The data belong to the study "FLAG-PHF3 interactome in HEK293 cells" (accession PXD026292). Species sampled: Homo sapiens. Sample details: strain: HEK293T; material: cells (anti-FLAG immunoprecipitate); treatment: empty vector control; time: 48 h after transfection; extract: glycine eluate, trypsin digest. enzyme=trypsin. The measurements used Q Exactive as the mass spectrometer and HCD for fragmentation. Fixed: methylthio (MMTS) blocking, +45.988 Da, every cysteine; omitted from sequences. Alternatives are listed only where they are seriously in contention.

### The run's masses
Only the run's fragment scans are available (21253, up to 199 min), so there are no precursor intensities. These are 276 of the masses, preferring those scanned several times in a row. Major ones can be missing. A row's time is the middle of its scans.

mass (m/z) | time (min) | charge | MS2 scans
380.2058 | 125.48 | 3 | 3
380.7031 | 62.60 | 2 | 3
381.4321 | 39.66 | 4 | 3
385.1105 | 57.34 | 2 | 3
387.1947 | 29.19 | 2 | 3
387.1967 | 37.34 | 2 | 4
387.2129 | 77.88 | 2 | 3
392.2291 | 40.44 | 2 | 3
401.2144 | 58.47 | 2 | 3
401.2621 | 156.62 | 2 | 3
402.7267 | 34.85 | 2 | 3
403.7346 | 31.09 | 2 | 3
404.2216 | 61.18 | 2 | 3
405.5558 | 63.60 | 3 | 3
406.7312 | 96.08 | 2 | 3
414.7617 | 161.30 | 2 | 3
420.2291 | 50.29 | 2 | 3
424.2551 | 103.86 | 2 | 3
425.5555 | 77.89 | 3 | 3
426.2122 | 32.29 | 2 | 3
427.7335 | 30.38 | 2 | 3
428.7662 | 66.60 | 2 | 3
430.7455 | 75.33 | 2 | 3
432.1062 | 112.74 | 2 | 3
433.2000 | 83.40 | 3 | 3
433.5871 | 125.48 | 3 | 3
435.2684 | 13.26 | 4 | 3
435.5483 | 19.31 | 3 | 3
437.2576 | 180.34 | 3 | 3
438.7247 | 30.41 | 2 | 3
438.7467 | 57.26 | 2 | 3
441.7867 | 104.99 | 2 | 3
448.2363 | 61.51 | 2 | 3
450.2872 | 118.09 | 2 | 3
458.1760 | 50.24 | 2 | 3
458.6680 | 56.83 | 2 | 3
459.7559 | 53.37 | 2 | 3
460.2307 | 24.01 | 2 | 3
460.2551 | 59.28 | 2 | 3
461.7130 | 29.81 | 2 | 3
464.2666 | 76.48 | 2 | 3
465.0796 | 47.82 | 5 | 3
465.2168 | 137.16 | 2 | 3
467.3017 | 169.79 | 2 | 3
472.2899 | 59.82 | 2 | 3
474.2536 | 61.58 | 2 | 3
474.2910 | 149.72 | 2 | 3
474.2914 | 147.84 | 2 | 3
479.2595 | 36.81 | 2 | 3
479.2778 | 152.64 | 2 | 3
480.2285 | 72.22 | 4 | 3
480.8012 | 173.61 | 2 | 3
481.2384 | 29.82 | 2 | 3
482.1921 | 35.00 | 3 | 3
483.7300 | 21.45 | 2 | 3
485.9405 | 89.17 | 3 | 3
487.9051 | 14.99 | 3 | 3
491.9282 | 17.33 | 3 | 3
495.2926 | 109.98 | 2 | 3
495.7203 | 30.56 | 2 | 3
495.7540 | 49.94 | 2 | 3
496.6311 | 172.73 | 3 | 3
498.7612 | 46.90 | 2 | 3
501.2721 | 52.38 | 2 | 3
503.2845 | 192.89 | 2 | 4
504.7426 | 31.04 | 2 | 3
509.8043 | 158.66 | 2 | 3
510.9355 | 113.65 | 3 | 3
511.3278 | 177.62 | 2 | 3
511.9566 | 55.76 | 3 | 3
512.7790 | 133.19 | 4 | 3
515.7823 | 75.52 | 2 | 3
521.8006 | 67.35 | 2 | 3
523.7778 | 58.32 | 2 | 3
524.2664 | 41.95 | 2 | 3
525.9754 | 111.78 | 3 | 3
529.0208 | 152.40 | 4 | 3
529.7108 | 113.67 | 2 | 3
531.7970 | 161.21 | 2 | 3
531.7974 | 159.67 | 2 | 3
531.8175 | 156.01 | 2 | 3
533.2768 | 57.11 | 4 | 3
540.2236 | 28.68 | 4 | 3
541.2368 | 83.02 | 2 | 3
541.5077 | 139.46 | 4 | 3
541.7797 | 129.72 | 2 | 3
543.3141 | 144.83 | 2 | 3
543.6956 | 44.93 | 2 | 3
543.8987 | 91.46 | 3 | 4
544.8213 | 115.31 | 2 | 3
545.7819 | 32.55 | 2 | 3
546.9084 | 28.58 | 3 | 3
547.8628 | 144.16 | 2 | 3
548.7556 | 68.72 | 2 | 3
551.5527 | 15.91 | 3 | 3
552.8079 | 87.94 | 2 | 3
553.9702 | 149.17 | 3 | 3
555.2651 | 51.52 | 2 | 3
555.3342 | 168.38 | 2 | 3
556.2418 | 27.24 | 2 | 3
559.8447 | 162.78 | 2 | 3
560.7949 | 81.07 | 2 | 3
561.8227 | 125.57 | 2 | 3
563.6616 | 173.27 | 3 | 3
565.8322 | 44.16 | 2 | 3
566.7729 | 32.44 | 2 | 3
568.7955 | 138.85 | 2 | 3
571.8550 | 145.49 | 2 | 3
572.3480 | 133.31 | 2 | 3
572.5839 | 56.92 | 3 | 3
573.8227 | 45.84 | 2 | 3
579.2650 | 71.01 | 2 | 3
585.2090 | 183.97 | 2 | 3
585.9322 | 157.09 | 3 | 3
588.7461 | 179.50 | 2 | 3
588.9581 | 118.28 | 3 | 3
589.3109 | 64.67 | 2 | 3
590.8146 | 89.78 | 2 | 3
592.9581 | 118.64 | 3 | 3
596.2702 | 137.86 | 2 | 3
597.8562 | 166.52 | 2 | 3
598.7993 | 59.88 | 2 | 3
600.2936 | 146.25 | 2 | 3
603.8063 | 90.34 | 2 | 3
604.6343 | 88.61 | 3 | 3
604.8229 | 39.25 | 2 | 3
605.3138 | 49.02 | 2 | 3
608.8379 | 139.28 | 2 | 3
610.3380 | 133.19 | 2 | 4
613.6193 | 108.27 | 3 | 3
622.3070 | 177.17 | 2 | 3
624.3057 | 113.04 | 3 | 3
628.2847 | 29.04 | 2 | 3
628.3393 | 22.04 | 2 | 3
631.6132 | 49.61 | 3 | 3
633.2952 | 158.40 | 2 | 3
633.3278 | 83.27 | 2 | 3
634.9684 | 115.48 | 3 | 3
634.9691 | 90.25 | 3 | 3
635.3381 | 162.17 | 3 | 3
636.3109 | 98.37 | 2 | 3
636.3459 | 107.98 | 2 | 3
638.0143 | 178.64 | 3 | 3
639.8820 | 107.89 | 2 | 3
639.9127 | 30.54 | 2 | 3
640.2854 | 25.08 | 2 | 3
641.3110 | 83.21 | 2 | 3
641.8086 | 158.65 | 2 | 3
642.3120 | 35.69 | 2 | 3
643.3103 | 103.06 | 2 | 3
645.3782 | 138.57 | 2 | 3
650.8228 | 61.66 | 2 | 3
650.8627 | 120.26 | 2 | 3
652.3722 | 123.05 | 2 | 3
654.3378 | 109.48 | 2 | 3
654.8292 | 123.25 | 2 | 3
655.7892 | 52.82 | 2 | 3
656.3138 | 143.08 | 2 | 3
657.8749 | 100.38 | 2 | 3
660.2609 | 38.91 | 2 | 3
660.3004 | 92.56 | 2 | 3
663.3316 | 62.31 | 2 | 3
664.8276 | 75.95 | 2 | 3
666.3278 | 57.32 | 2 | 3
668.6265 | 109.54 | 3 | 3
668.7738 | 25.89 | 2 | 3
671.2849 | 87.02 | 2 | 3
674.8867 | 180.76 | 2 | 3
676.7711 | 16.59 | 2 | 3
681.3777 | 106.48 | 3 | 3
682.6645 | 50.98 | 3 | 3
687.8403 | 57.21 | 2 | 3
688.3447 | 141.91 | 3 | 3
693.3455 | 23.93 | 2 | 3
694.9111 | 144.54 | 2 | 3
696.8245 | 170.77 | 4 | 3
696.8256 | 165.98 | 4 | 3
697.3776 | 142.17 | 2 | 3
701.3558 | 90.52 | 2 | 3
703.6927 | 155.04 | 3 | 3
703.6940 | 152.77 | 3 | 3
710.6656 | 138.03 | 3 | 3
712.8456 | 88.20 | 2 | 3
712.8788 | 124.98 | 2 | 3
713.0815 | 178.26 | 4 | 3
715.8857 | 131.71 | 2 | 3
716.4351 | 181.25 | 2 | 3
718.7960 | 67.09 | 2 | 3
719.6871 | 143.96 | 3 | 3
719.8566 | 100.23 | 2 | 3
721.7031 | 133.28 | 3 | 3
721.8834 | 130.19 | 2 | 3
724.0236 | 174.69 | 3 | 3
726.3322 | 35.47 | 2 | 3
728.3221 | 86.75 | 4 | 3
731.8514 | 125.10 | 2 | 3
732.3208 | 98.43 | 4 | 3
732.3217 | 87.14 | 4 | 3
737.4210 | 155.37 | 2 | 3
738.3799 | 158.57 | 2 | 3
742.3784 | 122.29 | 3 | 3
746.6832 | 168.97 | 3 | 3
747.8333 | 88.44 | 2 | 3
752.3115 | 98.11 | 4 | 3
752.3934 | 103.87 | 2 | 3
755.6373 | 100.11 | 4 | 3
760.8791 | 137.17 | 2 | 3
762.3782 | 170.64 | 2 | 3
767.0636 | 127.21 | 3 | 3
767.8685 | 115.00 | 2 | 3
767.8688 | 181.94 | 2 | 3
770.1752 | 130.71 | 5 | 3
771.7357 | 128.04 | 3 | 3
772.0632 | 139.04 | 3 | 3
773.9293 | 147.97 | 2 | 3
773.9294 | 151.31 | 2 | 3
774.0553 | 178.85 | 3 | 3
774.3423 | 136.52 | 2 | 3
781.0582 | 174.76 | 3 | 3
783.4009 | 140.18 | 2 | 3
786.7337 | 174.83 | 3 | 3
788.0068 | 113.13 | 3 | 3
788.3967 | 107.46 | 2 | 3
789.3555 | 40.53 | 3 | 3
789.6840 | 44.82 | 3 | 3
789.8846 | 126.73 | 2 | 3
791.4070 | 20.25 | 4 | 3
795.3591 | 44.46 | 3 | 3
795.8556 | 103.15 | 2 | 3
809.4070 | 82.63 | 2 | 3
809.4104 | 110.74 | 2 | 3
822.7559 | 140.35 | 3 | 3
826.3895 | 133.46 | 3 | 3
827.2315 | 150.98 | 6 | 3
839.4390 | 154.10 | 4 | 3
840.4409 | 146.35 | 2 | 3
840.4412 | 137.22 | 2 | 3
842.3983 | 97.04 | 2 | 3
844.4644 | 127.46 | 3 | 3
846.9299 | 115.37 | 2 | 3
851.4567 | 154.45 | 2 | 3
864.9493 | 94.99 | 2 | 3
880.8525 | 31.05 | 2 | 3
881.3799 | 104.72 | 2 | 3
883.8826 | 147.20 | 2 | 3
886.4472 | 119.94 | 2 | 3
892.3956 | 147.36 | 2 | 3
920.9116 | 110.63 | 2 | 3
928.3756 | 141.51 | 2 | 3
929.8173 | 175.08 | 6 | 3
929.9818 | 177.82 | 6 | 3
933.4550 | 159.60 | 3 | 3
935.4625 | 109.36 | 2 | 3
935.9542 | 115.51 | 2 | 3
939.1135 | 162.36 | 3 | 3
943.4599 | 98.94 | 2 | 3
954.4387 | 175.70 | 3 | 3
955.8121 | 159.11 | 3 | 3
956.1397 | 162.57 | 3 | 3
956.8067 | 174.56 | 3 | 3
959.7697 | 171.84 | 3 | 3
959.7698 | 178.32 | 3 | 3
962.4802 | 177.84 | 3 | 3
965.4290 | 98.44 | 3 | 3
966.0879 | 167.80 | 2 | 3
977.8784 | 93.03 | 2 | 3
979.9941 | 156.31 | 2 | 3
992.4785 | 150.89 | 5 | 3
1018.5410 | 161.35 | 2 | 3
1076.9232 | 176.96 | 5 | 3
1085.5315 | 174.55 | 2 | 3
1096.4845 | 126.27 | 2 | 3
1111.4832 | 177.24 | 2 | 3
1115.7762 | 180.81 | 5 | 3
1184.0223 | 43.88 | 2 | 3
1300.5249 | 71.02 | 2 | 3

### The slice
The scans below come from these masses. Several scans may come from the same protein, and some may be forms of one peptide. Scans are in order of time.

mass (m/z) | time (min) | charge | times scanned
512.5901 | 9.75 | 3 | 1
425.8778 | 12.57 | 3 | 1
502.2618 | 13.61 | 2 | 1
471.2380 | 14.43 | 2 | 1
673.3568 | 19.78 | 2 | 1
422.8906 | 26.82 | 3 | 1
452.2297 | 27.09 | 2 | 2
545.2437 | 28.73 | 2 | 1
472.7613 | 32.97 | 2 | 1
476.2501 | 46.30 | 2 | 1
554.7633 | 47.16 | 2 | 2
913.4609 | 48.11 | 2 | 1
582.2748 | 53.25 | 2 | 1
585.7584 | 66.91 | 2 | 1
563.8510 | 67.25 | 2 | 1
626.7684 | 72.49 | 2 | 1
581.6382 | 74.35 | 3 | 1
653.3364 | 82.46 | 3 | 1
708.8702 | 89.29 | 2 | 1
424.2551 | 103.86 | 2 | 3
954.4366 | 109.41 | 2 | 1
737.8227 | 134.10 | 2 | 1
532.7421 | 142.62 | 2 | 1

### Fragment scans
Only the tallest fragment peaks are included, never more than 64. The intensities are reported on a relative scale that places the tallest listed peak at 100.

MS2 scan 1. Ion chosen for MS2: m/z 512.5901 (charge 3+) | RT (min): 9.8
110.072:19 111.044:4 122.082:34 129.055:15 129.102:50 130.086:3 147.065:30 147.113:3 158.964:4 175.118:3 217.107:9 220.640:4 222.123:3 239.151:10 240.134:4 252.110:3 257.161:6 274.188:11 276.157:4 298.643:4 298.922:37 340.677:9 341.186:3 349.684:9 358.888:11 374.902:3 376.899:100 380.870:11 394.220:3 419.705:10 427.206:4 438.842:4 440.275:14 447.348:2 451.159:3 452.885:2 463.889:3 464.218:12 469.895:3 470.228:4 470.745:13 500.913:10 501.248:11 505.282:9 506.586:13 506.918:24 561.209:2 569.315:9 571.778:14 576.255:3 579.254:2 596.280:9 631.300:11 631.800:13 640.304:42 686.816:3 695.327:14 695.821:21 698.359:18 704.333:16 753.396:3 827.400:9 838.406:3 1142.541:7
Match: KQHSDLEEEHRK
How sure: 0.99
Source protein: Golgi integral membrane protein 4 (GOLIM4, O00461)
Fragment assignments:
110.072,immonium H
129.102,y1-H2O
130.086,y1-NH3
147.113,y1
220.640,y3++
239.151,b2-H2O
240.134,b2-NH3
257.161,b2
276.157,y4-H2O++
298.643,b5++
340.677,y5-H2O++
349.684,y5++
394.220,b3
419.705,b7++
427.206,y10+++
440.275,y3
470.745,y7++
506.586,p-H2O+++
506.918,p-NH3+++
569.315,y4
571.778,y9++
579.254,b5-NH3
596.280,b5
631.300,y10-H2O++
631.800,y10-H2O++ isotope
640.304,y10++
686.816,b11-NH3++
695.327,b11++
695.821,y11-NH3++
698.359,y5
704.333,y11++
827.400,y6
838.406,b7
1142.541,y9

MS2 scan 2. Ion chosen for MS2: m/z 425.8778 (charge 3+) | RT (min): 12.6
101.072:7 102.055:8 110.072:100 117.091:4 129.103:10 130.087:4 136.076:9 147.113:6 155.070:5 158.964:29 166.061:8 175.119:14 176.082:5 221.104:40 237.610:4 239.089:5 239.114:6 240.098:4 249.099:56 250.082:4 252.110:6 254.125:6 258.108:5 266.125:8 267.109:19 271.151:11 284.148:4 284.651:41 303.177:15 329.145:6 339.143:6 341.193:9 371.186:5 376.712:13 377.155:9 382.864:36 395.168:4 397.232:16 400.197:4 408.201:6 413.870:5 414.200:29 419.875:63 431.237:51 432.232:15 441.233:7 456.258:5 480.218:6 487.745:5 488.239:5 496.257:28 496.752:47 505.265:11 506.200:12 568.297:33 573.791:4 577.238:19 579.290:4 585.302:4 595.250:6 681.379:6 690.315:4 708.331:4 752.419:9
Match: EHQEALHQQR
How sure: 0.99
Source protein: Golgi integral membrane protein 4 (GOLIM4, O00461)
Fragment assignments:
101.072,immonium Q
102.055,a1
110.072,immonium H
175.119,y1
239.114,a2
240.098,int. QE-H2O
249.099,b2-H2O
258.108,int. QE
266.125,int. HQ
267.109,b2
284.651,y4++
303.177,y2
329.145,int. QEA
341.193,y5++
376.712,y6++
377.155,b3-H2O
382.864,y9+++
395.168,b3
419.875,p-H2O+++
431.237,y3
432.232,y7-H2O++
441.233,y7++
496.257,y8-H2O++
496.752,y8-NH3++
505.265,y8++
506.200,b4-H2O
568.297,y4
573.791,y9++
577.238,b5-H2O
595.250,b5
681.379,y5
690.315,b6-H2O
708.331,b6
752.419,y6

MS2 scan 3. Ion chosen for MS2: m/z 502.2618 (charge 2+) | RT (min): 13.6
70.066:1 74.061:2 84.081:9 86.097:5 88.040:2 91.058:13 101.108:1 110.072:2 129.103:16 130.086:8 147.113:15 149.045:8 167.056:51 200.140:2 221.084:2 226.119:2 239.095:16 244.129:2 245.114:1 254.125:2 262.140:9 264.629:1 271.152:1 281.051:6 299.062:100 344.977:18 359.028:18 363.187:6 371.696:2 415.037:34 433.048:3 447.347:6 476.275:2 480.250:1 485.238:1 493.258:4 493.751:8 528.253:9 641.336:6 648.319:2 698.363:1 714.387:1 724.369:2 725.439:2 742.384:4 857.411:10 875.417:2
Match: NRQEITDK
How sure: 0.99
Source protein: Rho-associated protein kinase 1 (ROCK1, Q13464)
Fragment assignments:
74.061,immonium T
84.081,immonium K-NH3
86.097,immonium L/I
88.040,immonium D
101.108,immonium K
129.103,y1-H2O
130.086,y1-NH3
147.113,y1
244.129,y2-H2O
245.114,y2-NH3
254.125,b2-NH3
262.140,y2
264.629,b4++
271.152,b2
363.187,y3
371.696,b6++
476.275,y4
493.258,p-H2O++
493.751,p-NH3++
528.253,b4
641.336,b5
714.387,a6
724.369,b6-H2O
742.384,b6
857.411,b7

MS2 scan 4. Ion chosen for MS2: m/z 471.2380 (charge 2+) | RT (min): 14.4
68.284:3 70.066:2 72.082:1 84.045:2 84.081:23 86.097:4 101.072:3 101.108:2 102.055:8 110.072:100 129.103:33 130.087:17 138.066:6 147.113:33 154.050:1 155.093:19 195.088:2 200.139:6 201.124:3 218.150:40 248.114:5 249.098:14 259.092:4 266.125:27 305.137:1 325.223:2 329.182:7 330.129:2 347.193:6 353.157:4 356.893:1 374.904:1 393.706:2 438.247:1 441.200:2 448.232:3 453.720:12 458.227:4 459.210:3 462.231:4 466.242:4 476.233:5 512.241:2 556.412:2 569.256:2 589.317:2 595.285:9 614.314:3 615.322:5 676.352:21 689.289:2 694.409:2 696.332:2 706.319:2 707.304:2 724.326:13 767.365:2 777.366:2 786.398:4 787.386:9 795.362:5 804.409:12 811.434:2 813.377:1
Match: HQSIEEAK
How sure: 0.99
Source protein: Rho-associated protein kinase 1 (ROCK1, Q13464)
Fragment assignments:
84.045,immonium E-H2O
84.081,immonium K-NH3
86.097,immonium L/I
101.072,immonium Q
101.108,immonium K
102.055,immonium E
110.072,immonium H
129.103,y1-H2O
130.087,y1-NH3
147.113,y1
200.139,y2-H2O
201.124,y2-NH3
218.150,y2
248.114,b2-H2O
249.098,b2-NH3
259.092,int. EE
266.125,b2
329.182,y3-H2O
330.129,int. EEA
347.193,y3
353.157,b3
393.706,y7-H2O++
438.247,a4
448.232,b4-H2O
458.227,y4-H2O
459.210,y4-NH3
462.231,p-H2O++
466.242,b4
476.233,y4
589.317,y5
595.285,b5
676.352,y6
696.332,a6
706.319,b6-H2O
707.304,b6-NH3
724.326,b6
767.365,a7
786.398,y7-H2O
787.386,y7-NH3
795.362,b7
804.409,y7

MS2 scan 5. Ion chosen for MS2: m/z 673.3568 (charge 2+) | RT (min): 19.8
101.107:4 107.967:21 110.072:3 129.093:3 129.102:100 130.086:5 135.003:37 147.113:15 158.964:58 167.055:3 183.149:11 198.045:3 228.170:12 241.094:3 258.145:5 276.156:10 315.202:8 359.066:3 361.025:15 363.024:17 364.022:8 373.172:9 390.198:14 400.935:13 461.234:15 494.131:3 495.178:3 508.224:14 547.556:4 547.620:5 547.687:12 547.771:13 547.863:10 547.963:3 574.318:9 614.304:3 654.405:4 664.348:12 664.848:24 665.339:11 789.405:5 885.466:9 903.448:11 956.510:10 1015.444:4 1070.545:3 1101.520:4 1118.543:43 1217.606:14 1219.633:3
Match: KVSQNSQLANEK
How sure: 0.99
Source protein: Rho-associated protein kinase 1 (ROCK1, Q13464)
Fragment assignments:
101.107,a1
129.102,y1-H2O
130.086,y1-NH3
147.113,y1
228.170,b2
258.145,y2-H2O
276.156,y2
315.202,b3
373.172,y3-NH3
390.198,y3
461.234,y4
574.318,y5
664.348,p-H2O++
664.848,p-NH3++
789.405,y7
885.466,b8
903.448,y8
956.510,b9
1070.545,b10
1101.520,y10-NH3
1118.543,y10
1217.606,y11

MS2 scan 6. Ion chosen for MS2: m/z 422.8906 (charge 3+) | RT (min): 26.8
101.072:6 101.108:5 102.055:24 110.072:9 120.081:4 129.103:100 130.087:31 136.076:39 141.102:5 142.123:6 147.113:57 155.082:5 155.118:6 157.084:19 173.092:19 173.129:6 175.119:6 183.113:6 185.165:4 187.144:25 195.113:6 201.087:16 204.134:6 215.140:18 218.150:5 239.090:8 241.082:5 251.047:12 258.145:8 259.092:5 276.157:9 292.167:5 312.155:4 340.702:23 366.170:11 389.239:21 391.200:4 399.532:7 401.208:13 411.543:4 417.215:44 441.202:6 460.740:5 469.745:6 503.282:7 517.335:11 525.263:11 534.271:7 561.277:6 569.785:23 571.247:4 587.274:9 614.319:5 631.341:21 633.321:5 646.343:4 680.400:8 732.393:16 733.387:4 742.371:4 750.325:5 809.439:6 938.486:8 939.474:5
Match: KAEEEYKLEK
How sure: 0.99
Source protein: Rho-associated protein kinase 1 (ROCK1, Q13464)
Fragment assignments:
101.108,a1
102.055,immonium E
129.103,y1-H2O
130.087,y1-NH3
136.076,immonium Y
147.113,y1
173.092,int. AE-CO
183.113,b2-NH3
201.087,int. AE
241.082,int. EE-H2O
258.145,y2-H2O
259.092,int. EE
276.157,y2
292.167,int. YK
312.155,b3-NH3
340.702,y5++
389.239,y3
417.215,p-NH3+++
441.202,b4-NH3
460.740,y7-H2O++
469.745,y7++
517.335,y4
525.263,y8-H2O++
534.271,y8++
561.277,y9-NH3++
569.785,y9++
587.274,b5
680.400,y5
750.325,b6
809.439,y6
938.486,y7

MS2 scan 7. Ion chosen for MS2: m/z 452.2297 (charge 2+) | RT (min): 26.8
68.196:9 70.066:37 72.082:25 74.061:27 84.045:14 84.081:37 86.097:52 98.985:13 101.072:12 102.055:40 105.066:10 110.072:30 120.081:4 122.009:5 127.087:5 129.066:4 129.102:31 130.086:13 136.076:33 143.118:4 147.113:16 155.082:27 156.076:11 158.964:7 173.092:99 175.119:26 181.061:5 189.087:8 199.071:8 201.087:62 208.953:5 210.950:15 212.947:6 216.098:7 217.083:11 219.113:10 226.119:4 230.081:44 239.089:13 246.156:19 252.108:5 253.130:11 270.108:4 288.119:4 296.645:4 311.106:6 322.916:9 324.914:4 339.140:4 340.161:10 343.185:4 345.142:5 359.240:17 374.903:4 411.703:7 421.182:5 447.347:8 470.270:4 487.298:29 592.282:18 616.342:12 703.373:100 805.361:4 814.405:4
Match: AESEQLAR
How sure: 0.99
Source protein: Rho-associated protein kinase 1 (ROCK1, Q13464)
Fragment assignments:
84.045,immonium E-H2O
86.097,immonium L/I
101.072,immonium Q
102.055,immonium E
173.092,a2
175.119,y1
189.087,int. ES-CO
199.071,int. ES-H2O
201.087,b2
217.083,int. ES
246.156,y2
270.108,b3-H2O
288.119,b3
343.185,y6-H2O++
345.142,int. SEQ
359.240,y3
470.270,y4-NH3
487.298,y4
616.342,y5
703.373,y6
814.405,y7-H2O

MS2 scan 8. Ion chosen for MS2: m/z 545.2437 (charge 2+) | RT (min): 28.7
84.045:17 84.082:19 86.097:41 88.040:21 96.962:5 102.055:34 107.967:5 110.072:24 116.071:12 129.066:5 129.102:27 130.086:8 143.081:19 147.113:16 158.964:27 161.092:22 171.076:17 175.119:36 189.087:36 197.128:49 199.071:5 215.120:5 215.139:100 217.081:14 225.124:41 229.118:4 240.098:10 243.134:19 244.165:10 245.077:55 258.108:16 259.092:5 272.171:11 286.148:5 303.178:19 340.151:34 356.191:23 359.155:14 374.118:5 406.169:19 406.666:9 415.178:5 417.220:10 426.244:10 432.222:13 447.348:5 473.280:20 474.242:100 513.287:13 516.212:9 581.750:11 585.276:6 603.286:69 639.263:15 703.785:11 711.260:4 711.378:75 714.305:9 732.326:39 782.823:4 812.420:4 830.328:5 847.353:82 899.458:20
Match: ELDEEGNQR
How sure: 0.99
Source protein: Rho-associated protein kinase 1 (ROCK1, Q13464)
Fragment assignments:
84.045,immonium E-H2O
86.097,immonium L/I
88.040,immonium D
102.055,a1
175.119,y1
215.139,a2
217.081,int. DE-CO
225.124,b2-H2O
229.118,int. LD
243.134,b2
245.077,int. DE
259.092,int. EE
286.148,y2-NH3
303.178,y2
340.151,b3-H2O
374.118,int. DEE
415.178,y7-H2O++
417.220,y3
474.242,y4
585.276,y5-H2O
603.286,y5
732.326,y6
830.328,y7-NH3
847.353,y7
Likely interfering peptide: STSTPTSPGPR, charge 2, m/z 544.27; its peaks: b2 189.087, y2 272.171, y4 426.244, y7 711.378, y8 812.420, y9 899.458

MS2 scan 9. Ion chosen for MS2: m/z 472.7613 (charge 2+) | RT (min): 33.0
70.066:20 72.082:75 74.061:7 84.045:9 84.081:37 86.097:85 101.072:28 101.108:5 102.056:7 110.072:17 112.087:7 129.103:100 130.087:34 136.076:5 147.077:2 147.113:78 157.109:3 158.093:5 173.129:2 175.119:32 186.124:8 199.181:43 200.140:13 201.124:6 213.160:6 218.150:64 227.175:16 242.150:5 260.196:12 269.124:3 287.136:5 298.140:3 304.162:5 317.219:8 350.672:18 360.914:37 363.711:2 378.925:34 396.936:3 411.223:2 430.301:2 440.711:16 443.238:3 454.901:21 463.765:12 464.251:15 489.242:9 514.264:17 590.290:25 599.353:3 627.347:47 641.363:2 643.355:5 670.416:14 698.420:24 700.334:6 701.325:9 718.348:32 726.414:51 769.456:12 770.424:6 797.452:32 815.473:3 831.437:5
Match: LLQTGQER
How sure: 0.99
Source protein: Large ribosomal subunit protein uL29m (MRPL47, Q9HD33)
Fragment assignments:
74.061,immonium T
84.045,immonium E-H2O
86.097,immonium L/I
101.072,immonium Q
102.056,immonium E
112.087,immonium R-NH3
157.109,y1-H2O
158.093,y1-NH3
175.119,y1
199.181,a2
227.175,b2
287.136,y2-NH3
304.162,y2
350.672,y6-H2O++
464.251,p-NH3++
489.242,y4
590.290,y5
641.363,b6
700.334,y6-H2O
701.325,y6-NH3
718.348,y6
831.437,y7
Likely interfering peptide: RVEELVAK, charge 2, m/z 472.28; its peaks: y1 147.113, y2 218.150, y3 317.219, y4 430.301, b4 514.264, b5 627.347, b6 726.414, b7 797.452

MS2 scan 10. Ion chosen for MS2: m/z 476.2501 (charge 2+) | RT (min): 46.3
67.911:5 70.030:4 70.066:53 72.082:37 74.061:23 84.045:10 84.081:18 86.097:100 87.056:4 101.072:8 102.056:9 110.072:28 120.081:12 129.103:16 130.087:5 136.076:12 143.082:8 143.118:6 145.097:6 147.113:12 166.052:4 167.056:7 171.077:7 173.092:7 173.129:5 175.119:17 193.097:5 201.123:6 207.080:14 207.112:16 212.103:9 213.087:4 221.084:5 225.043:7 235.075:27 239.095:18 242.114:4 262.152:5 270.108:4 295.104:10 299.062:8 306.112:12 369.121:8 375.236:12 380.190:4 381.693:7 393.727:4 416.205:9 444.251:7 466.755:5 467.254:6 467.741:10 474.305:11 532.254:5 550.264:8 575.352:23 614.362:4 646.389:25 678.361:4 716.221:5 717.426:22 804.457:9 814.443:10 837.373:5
Match: M[+15.9949]SAATVLSR
How sure: 0.99
Source protein: Transcriptional repressor p66-alpha (GATAD2A, Q86YP4)
Fragment assignments:
72.082,immonium V
74.061,immonium T
86.097,immonium L/I
143.082,int. AA
145.097,int. AT-CO
171.077,b2-CH4SO
173.092,int. AT
173.129,int. TV-CO
175.119,y1
201.123,int. TV
207.080,a2
235.075,b2
242.114,b3-CH4SO
262.152,y2
306.112,b3
375.236,y3
393.727,y8-H2O++
444.251,p-CH4SO++
467.741,p-NH3++
474.305,y4
575.352,y5
646.389,y6
717.426,y7
804.457,y8

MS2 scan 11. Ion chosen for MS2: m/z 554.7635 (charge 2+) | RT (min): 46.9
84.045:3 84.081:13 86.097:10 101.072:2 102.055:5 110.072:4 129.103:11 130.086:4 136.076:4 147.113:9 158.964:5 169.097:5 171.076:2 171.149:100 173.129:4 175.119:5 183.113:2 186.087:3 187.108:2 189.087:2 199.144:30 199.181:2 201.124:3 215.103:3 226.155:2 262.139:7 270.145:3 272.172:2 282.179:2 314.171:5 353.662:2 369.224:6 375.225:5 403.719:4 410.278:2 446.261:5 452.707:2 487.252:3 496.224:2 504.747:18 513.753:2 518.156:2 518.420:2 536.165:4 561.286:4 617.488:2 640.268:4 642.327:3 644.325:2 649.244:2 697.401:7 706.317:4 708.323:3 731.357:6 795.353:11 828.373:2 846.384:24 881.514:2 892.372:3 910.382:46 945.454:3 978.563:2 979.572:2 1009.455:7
Match: VVDSM[+15.9949]DALDK
How sure: 0.99
Source protein: Large ribosomal subunit protein uL29m (MRPL47, Q9HD33)
Fragment assignments:
84.081,immonium K-NH3
86.097,immonium L/I
129.103,y1-H2O
130.086,y1-NH3
147.113,y1
171.149,a2
187.108,int. VD-CO
199.144,b2
215.103,int. VD
262.139,y2
314.171,b3
375.225,y3
446.261,y4
496.224,y9-H2O++
561.286,y5
644.325,y6-CH4SO
708.323,y6
731.357,y7-CH4SO
795.353,y7
846.384,y8-CH4SO
892.372,y8-H2O
910.382,y8
945.454,y9-CH4SO
1009.455,y9

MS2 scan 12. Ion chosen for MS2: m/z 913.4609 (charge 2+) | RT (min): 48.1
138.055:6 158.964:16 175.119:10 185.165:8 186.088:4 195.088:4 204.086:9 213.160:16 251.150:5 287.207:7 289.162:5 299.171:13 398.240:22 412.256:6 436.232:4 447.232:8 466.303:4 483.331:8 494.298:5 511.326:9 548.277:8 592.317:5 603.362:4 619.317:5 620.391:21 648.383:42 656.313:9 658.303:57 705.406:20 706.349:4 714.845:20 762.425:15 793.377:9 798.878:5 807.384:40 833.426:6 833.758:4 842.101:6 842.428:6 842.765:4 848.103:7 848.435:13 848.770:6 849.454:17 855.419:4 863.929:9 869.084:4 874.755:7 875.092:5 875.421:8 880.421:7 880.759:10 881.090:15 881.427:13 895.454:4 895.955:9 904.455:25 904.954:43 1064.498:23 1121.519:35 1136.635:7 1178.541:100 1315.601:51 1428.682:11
Match: not identified

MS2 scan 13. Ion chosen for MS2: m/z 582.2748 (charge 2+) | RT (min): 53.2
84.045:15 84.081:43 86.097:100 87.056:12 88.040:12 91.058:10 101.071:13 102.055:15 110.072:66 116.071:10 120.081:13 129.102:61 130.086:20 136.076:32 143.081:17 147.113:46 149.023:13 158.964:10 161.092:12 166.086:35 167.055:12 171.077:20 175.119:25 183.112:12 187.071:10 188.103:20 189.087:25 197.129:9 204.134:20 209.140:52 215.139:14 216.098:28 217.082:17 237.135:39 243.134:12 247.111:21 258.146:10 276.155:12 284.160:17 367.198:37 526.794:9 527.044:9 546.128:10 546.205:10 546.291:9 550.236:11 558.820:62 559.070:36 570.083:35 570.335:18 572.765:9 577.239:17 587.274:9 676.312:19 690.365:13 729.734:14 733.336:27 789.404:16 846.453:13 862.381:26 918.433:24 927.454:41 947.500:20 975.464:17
Match: STLENQNW[+15.9949]R
How sure: 0.60
Source protein: Condensin complex subunit 2 (NCAPH, Q15003), if the peptide is right
Fragment assignments:
84.045,immonium E-H2O
86.097,immonium L/I
87.056,immonium N
101.071,immonium Q
102.055,immonium E
161.092,a2
171.077,b2-H2O
175.119,y1
189.087,b2
284.160,b3-H2O
733.336,y5
862.381,y6
975.464,y7

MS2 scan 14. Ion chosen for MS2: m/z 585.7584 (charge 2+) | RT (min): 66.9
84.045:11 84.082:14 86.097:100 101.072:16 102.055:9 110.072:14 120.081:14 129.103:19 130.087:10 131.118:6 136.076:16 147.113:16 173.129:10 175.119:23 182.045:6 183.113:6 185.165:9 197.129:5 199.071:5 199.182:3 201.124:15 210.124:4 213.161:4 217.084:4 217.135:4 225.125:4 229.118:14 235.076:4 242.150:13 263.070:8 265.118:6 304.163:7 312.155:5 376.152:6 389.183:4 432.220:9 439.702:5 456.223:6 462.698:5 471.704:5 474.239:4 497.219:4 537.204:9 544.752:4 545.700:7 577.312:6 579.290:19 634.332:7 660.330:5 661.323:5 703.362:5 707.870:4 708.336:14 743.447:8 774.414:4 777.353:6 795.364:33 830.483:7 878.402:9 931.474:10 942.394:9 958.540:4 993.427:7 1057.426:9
Match: LDM[+15.9949]SEFQER
How sure: 0.99
Source protein: Mitochondrial disaggregase (CLPB, Q9H078)
Fragment assignments:
84.045,immonium E-H2O
86.097,immonium L/I
101.072,immonium Q
102.055,immonium E
120.081,immonium F
175.119,y1
199.071,int. SE-H2O
201.124,a2
217.084,int. SE
229.118,b2
235.076,int. M[+15.9949]S
263.070,int. DM[+15.9949]
304.163,y2
312.155,b3-CH4SO
376.152,b3
389.183,y6-H2O++
432.220,y3
439.702,y7-CH4SO++
462.698,y7-H2O++
471.704,y7++
579.290,y4
708.336,y5
777.353,y6-H2O
795.364,y6
878.402,y7-CH4SO
942.394,y7
993.427,y8-CH4SO
1057.426,y8

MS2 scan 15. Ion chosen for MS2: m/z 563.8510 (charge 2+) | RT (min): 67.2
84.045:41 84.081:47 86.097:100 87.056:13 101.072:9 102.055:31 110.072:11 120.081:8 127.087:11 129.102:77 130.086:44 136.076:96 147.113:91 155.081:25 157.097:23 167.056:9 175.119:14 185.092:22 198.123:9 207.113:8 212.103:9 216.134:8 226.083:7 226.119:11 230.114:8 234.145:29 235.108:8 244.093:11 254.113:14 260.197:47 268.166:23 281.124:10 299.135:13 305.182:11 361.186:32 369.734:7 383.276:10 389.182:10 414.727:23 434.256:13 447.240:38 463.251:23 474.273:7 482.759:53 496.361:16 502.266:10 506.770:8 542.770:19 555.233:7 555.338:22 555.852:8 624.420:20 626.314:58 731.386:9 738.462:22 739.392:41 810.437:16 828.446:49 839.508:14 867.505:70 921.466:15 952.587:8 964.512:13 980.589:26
Match: RLLLQNELK
How sure: 0.99
Source protein: Rho-associated protein kinase 1 (ROCK1, Q13464)
Fragment assignments:
84.045,immonium E-H2O
84.081,immonium K-NH3
86.097,immonium L/I
87.056,immonium N
101.072,immonium Q
102.055,immonium E
129.102,y1-H2O
130.086,y1-NH3
147.113,y1
260.197,y2
369.734,b6++
383.276,b3
434.256,b7++
496.361,b4
555.338,p-NH3++
624.420,b5
738.462,b6
839.508,a7
867.505,b7
952.587,y8-H2O
980.589,b8

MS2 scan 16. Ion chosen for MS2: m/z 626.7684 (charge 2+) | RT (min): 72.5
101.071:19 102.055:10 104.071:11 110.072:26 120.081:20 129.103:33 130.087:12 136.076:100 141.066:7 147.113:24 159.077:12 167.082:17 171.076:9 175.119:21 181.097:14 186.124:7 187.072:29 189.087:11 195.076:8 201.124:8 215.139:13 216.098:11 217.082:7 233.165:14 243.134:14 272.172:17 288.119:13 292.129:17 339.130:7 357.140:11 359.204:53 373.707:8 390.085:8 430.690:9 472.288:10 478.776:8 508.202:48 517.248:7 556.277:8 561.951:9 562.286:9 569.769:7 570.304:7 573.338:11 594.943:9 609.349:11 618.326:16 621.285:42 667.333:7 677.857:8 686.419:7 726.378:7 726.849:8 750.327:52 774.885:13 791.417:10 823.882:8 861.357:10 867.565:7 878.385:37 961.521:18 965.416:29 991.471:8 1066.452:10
Match: ADTSQEICSPR
How sure: 0.99
Source protein: Nuclear pore complex protein Nup98-Nup96 (NUP98, P52948)
Fragment assignments:
101.071,immonium Q
102.055,immonium E
159.077,a2
175.119,y1
187.072,b2
272.172,y2
288.119,b3
357.140,b4-H2O
359.204,y3
430.690,y7-H2O++
508.202,y4
621.285,y5
750.327,y6
861.357,y7-NH3
878.385,y7
965.416,y8

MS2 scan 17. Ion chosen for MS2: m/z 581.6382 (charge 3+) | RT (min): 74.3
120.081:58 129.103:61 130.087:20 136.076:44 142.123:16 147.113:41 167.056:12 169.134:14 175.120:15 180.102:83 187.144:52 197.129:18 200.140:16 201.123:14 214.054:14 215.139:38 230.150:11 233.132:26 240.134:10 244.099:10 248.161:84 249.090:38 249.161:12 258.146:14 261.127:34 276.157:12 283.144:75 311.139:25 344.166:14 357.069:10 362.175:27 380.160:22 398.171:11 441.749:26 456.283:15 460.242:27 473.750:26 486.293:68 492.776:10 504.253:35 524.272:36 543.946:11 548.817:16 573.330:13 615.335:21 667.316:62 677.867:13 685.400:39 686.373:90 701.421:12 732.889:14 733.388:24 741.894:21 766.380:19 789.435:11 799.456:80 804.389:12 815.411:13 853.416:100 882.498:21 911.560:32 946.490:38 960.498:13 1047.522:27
Match: IM[+15.9949]QEEGQPLKLPDTK
How sure: 0.99
Source protein: PAT complex subunit CCDC47 (CCDC47, Q96A33)
Fragment assignments:
129.103,y1-H2O
130.087,y1-NH3
147.113,y1
197.129,b2-CH4SO
230.150,y2-H2O
233.132,a2
248.161,y2
261.127,b2
456.283,y8++
460.242,y4
543.946,y14+++
548.817,y10++
573.330,y5
677.867,y12++
701.421,y6
732.889,y13-H2O++
733.388,y13-NH3++
741.894,y13++
815.411,y14++
911.560,y8

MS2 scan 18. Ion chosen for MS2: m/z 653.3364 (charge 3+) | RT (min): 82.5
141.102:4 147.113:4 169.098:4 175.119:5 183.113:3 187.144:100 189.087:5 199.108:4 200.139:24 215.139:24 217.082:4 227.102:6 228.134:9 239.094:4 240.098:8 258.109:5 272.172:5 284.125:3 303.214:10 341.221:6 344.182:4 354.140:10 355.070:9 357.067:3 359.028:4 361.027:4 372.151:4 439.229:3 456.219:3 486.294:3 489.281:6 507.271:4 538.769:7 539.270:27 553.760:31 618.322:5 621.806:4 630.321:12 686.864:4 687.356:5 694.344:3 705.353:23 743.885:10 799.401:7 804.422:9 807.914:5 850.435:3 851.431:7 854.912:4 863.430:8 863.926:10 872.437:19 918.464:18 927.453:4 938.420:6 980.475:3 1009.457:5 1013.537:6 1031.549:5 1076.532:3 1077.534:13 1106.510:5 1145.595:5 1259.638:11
Match: TIEQNINNLNVSEADRK
How sure: 0.99
Source protein: Condensin complex subunit 2 (NCAPH, Q15003)
Fragment assignments:
147.113,y1
187.144,a2
189.087,int. SE-CO
200.139,int. NI-CO
215.139,b2
217.082,int. SE
228.134,int. NI
240.098,int. EQ-H2O
258.109,int. EQ
303.214,y2
344.182,b3
354.140,int. EQN-H2O
372.151,int. EQN
456.219,int. NINN
489.281,y4
507.271,y9-H2O++
618.322,y5
621.806,y11-NH3++
630.321,y11++
686.864,y12++
705.353,y6
743.885,y13++
799.401,y14-NH3++
804.422,y7
807.914,y14++
863.430,y15-H2O++
863.926,y15-NH3++
872.437,y15++
918.464,y8
927.453,b8
1013.537,y9-H2O
1031.549,y9
1145.595,y10
1259.638,y11

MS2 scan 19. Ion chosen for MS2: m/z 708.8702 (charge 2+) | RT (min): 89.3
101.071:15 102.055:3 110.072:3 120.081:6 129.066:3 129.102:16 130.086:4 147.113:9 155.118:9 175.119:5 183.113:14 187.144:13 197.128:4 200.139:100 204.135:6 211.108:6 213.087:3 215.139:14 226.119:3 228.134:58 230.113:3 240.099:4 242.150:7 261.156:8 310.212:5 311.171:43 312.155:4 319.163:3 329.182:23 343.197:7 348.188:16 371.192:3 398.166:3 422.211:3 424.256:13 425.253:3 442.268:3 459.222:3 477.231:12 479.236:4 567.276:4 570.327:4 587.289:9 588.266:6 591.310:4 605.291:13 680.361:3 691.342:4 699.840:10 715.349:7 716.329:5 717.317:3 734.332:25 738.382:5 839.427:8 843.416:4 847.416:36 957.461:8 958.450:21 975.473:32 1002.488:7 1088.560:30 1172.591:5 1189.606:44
Match: NLTLQLEQESNK
How sure: 0.99
Source protein: Rho-associated protein kinase 1 (ROCK1, Q13464)
Fragment assignments:
101.071,immonium Q
102.055,immonium E
129.102,y1-H2O
130.086,y1-NH3
147.113,y1
187.144,int. LT-CO
197.128,int. LT-H2O
200.139,a2
211.108,b2-NH3
215.139,int. LT
228.134,b2
242.150,int. LQ
261.156,y2
311.171,b3-H2O
312.155,b3-NH3
329.182,b3
343.197,int. TLQ
348.188,y3
371.192,int. QLE
424.256,b4-H2O
442.268,b4
459.222,y4-H2O
477.231,y4
479.236,y8-H2O++
570.327,b5
588.266,y5-NH3
605.291,y5
734.332,y6
847.416,y7
957.461,y8-H2O
958.450,y8-NH3
975.473,y8
1088.560,y9
1189.606,y10
Likely interfering peptide: RPDFAQQQAM[+15.9949]QQLTFDGK, charge 3, m/z 709.01; its peaks: y2 204.135, y3 319.163, y5 567.276, y6 680.361, b6 715.349, b7 843.416

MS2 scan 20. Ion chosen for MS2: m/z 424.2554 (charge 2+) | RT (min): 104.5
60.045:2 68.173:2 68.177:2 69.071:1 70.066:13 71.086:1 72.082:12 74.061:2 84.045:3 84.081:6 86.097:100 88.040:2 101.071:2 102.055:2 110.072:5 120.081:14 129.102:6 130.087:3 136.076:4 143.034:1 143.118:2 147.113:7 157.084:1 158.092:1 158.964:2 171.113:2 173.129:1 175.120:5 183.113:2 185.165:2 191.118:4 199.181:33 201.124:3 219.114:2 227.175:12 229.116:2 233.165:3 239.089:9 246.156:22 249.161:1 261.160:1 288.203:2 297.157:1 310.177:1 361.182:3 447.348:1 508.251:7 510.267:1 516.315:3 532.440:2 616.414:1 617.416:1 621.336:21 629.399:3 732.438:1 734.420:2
Match: LIIFDAR
How sure: 0.99
Source protein: Phosphatidylinositol-3-phosphate phosphatase MTMR1 (MTMR1, Q13613)
Fragment assignments:
86.097,immonium L/I
88.040,immonium D
120.081,immonium F
158.092,y1-NH3
175.120,y1
199.181,a2
227.175,b2
233.165,int. IF-CO
246.156,y2
261.160,int. IF
361.182,y3
508.251,y4
621.336,y5
734.420,y6

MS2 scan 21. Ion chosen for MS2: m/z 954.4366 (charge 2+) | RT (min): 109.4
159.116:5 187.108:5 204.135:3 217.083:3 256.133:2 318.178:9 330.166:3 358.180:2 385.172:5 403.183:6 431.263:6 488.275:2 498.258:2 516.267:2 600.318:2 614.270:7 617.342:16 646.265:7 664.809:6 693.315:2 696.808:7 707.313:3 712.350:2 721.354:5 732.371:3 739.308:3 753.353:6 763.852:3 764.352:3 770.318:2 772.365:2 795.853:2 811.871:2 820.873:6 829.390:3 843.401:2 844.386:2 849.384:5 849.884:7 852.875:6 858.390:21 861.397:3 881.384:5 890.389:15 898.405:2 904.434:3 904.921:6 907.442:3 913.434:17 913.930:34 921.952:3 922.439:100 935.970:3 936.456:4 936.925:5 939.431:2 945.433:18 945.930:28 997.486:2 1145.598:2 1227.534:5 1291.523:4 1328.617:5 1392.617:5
Match: unidentified

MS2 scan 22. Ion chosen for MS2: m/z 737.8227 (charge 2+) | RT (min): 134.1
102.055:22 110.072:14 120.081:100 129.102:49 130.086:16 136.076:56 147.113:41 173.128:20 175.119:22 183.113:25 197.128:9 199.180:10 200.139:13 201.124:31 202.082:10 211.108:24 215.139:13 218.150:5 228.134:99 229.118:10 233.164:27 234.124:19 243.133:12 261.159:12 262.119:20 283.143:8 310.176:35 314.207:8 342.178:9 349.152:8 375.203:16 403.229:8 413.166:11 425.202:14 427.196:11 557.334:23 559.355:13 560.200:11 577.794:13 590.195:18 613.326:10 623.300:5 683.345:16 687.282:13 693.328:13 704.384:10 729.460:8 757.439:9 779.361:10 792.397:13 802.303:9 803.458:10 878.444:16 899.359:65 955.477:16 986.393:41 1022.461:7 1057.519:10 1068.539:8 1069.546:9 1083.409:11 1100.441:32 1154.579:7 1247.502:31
Match: LNFNSPDCLDYK
How sure: 0.99
Source protein: Homeobox protein OTX1 (OTX1, P32242)
Fragment assignments:
120.081,immonium F
129.102,y1-H2O
130.086,y1-NH3
136.076,immonium Y
147.113,y1
200.139,a2
201.124,int. LD-CO
202.082,int. NS
211.108,b2-NH3
228.134,b2
229.118,int. LD
234.124,int. NF-CO
262.119,int. NF
310.176,y2
349.152,int. FNS
375.203,b3
425.202,y3
590.195,int. PDCLD
687.282,y5
802.303,y6
899.359,y7
986.393,y8
1083.409,y9-NH3
1100.441,y9
1247.502,y10

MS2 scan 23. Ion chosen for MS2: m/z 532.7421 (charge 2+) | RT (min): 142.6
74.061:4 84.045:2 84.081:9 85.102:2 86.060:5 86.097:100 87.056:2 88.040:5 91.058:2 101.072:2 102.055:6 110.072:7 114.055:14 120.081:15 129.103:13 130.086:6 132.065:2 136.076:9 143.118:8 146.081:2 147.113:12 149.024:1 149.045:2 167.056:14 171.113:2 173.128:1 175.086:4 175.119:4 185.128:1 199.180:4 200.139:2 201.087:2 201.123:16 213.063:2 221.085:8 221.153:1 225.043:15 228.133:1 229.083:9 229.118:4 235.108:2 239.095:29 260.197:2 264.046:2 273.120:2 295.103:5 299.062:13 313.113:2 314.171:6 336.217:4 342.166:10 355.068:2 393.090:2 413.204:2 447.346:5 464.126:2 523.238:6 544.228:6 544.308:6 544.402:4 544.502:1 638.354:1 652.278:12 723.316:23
Match: [+42.0106]-ADLAECNIK
How sure: 0.99
Source protein: Kinesin-1 heavy chain (KIF5B, P33176)
Fragment assignments:
84.045,immonium E-H2O
84.081,immonium K-NH3
86.060,a1
86.097,immonium L/I
87.056,immonium N
88.040,immonium D
102.055,immonium E
114.055,b1
129.103,y1-H2O
130.086,y1-NH3
147.113,y1
185.128,int. LA
200.139,int. NI-CO
201.087,a2
201.123,int. DL-CO
228.133,int. NI
229.083,b2
229.118,int. DL
260.197,y2
264.046,int. CN
314.171,a3
342.166,b3
393.090,int. ECN
413.204,b4
464.126,int. AECN
523.238,y4
652.278,y5
723.316,y6

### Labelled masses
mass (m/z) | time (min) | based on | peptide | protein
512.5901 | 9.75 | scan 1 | KQHSDLEEEHRK | GOLIM4
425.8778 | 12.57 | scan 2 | EHQEALHQQR | GOLIM4
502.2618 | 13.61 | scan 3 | NRQEITDK | ROCK1
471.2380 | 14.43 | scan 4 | HQSIEEAK | ROCK1
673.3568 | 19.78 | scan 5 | KVSQNSQLANEK | ROCK1
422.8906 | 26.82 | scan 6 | KAEEEYKLEK | ROCK1
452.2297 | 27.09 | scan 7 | AESEQLAR | ROCK1
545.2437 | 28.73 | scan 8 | ELDEEGNQR | ROCK1
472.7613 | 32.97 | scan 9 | LLQTGQER | MRPL47
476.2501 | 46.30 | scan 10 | M[+15.9949]SAATVLSR | GATAD2A
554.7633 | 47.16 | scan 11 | VVDSM[+15.9949]DALDK | MRPL47
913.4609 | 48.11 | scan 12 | unknown | -
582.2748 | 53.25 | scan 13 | STLENQNW[+15.9949]R (uncertain) | NCAPH, if the peptide is right
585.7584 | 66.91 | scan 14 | LDM[+15.9949]SEFQER | CLPB
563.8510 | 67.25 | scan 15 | RLLLQNELK | ROCK1
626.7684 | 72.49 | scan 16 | ADTSQEICSPR | NUP98
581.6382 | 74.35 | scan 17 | IM[+15.9949]QEEGQPLKLPDTK | CCDC47
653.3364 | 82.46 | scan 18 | TIEQNINNLNVSEADRK | NCAPH
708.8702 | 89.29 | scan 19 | NLTLQLEQESNK | ROCK1
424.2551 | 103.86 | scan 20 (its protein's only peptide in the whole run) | LIIFDAR | MTMR1 (rests on one peptide)
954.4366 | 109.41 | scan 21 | unknown | -
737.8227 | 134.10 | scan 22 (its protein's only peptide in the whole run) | LNFNSPDCLDYK | OTX1 (rests on one peptide)
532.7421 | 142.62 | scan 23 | [+42.0106]-ADLAECNIK | KIF5B

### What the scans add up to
- Scans 1 and 2: 2 peptides of Golgi integral membrane protein 4 (GOLIM4, O00461). These scans cover residues 130-141 and 429-438 of its 696 residues.
- Scans 3, 4, 5, 6, 7, 8, 15 and 19: 8 peptides of Rho-associated protein kinase 1 (ROCK1, Q13464). These scans cover residues 466-474, 528-539, 702-709, 771-791, 899-906, 927-934 and 968-977 of its 1354 residues.
- Scans 9 and 11: 2 peptides of Large ribosomal subunit protein uL29m (MRPL47, Q9HD33). These scans cover residues 135-144 and 155-162 of its 250 residues.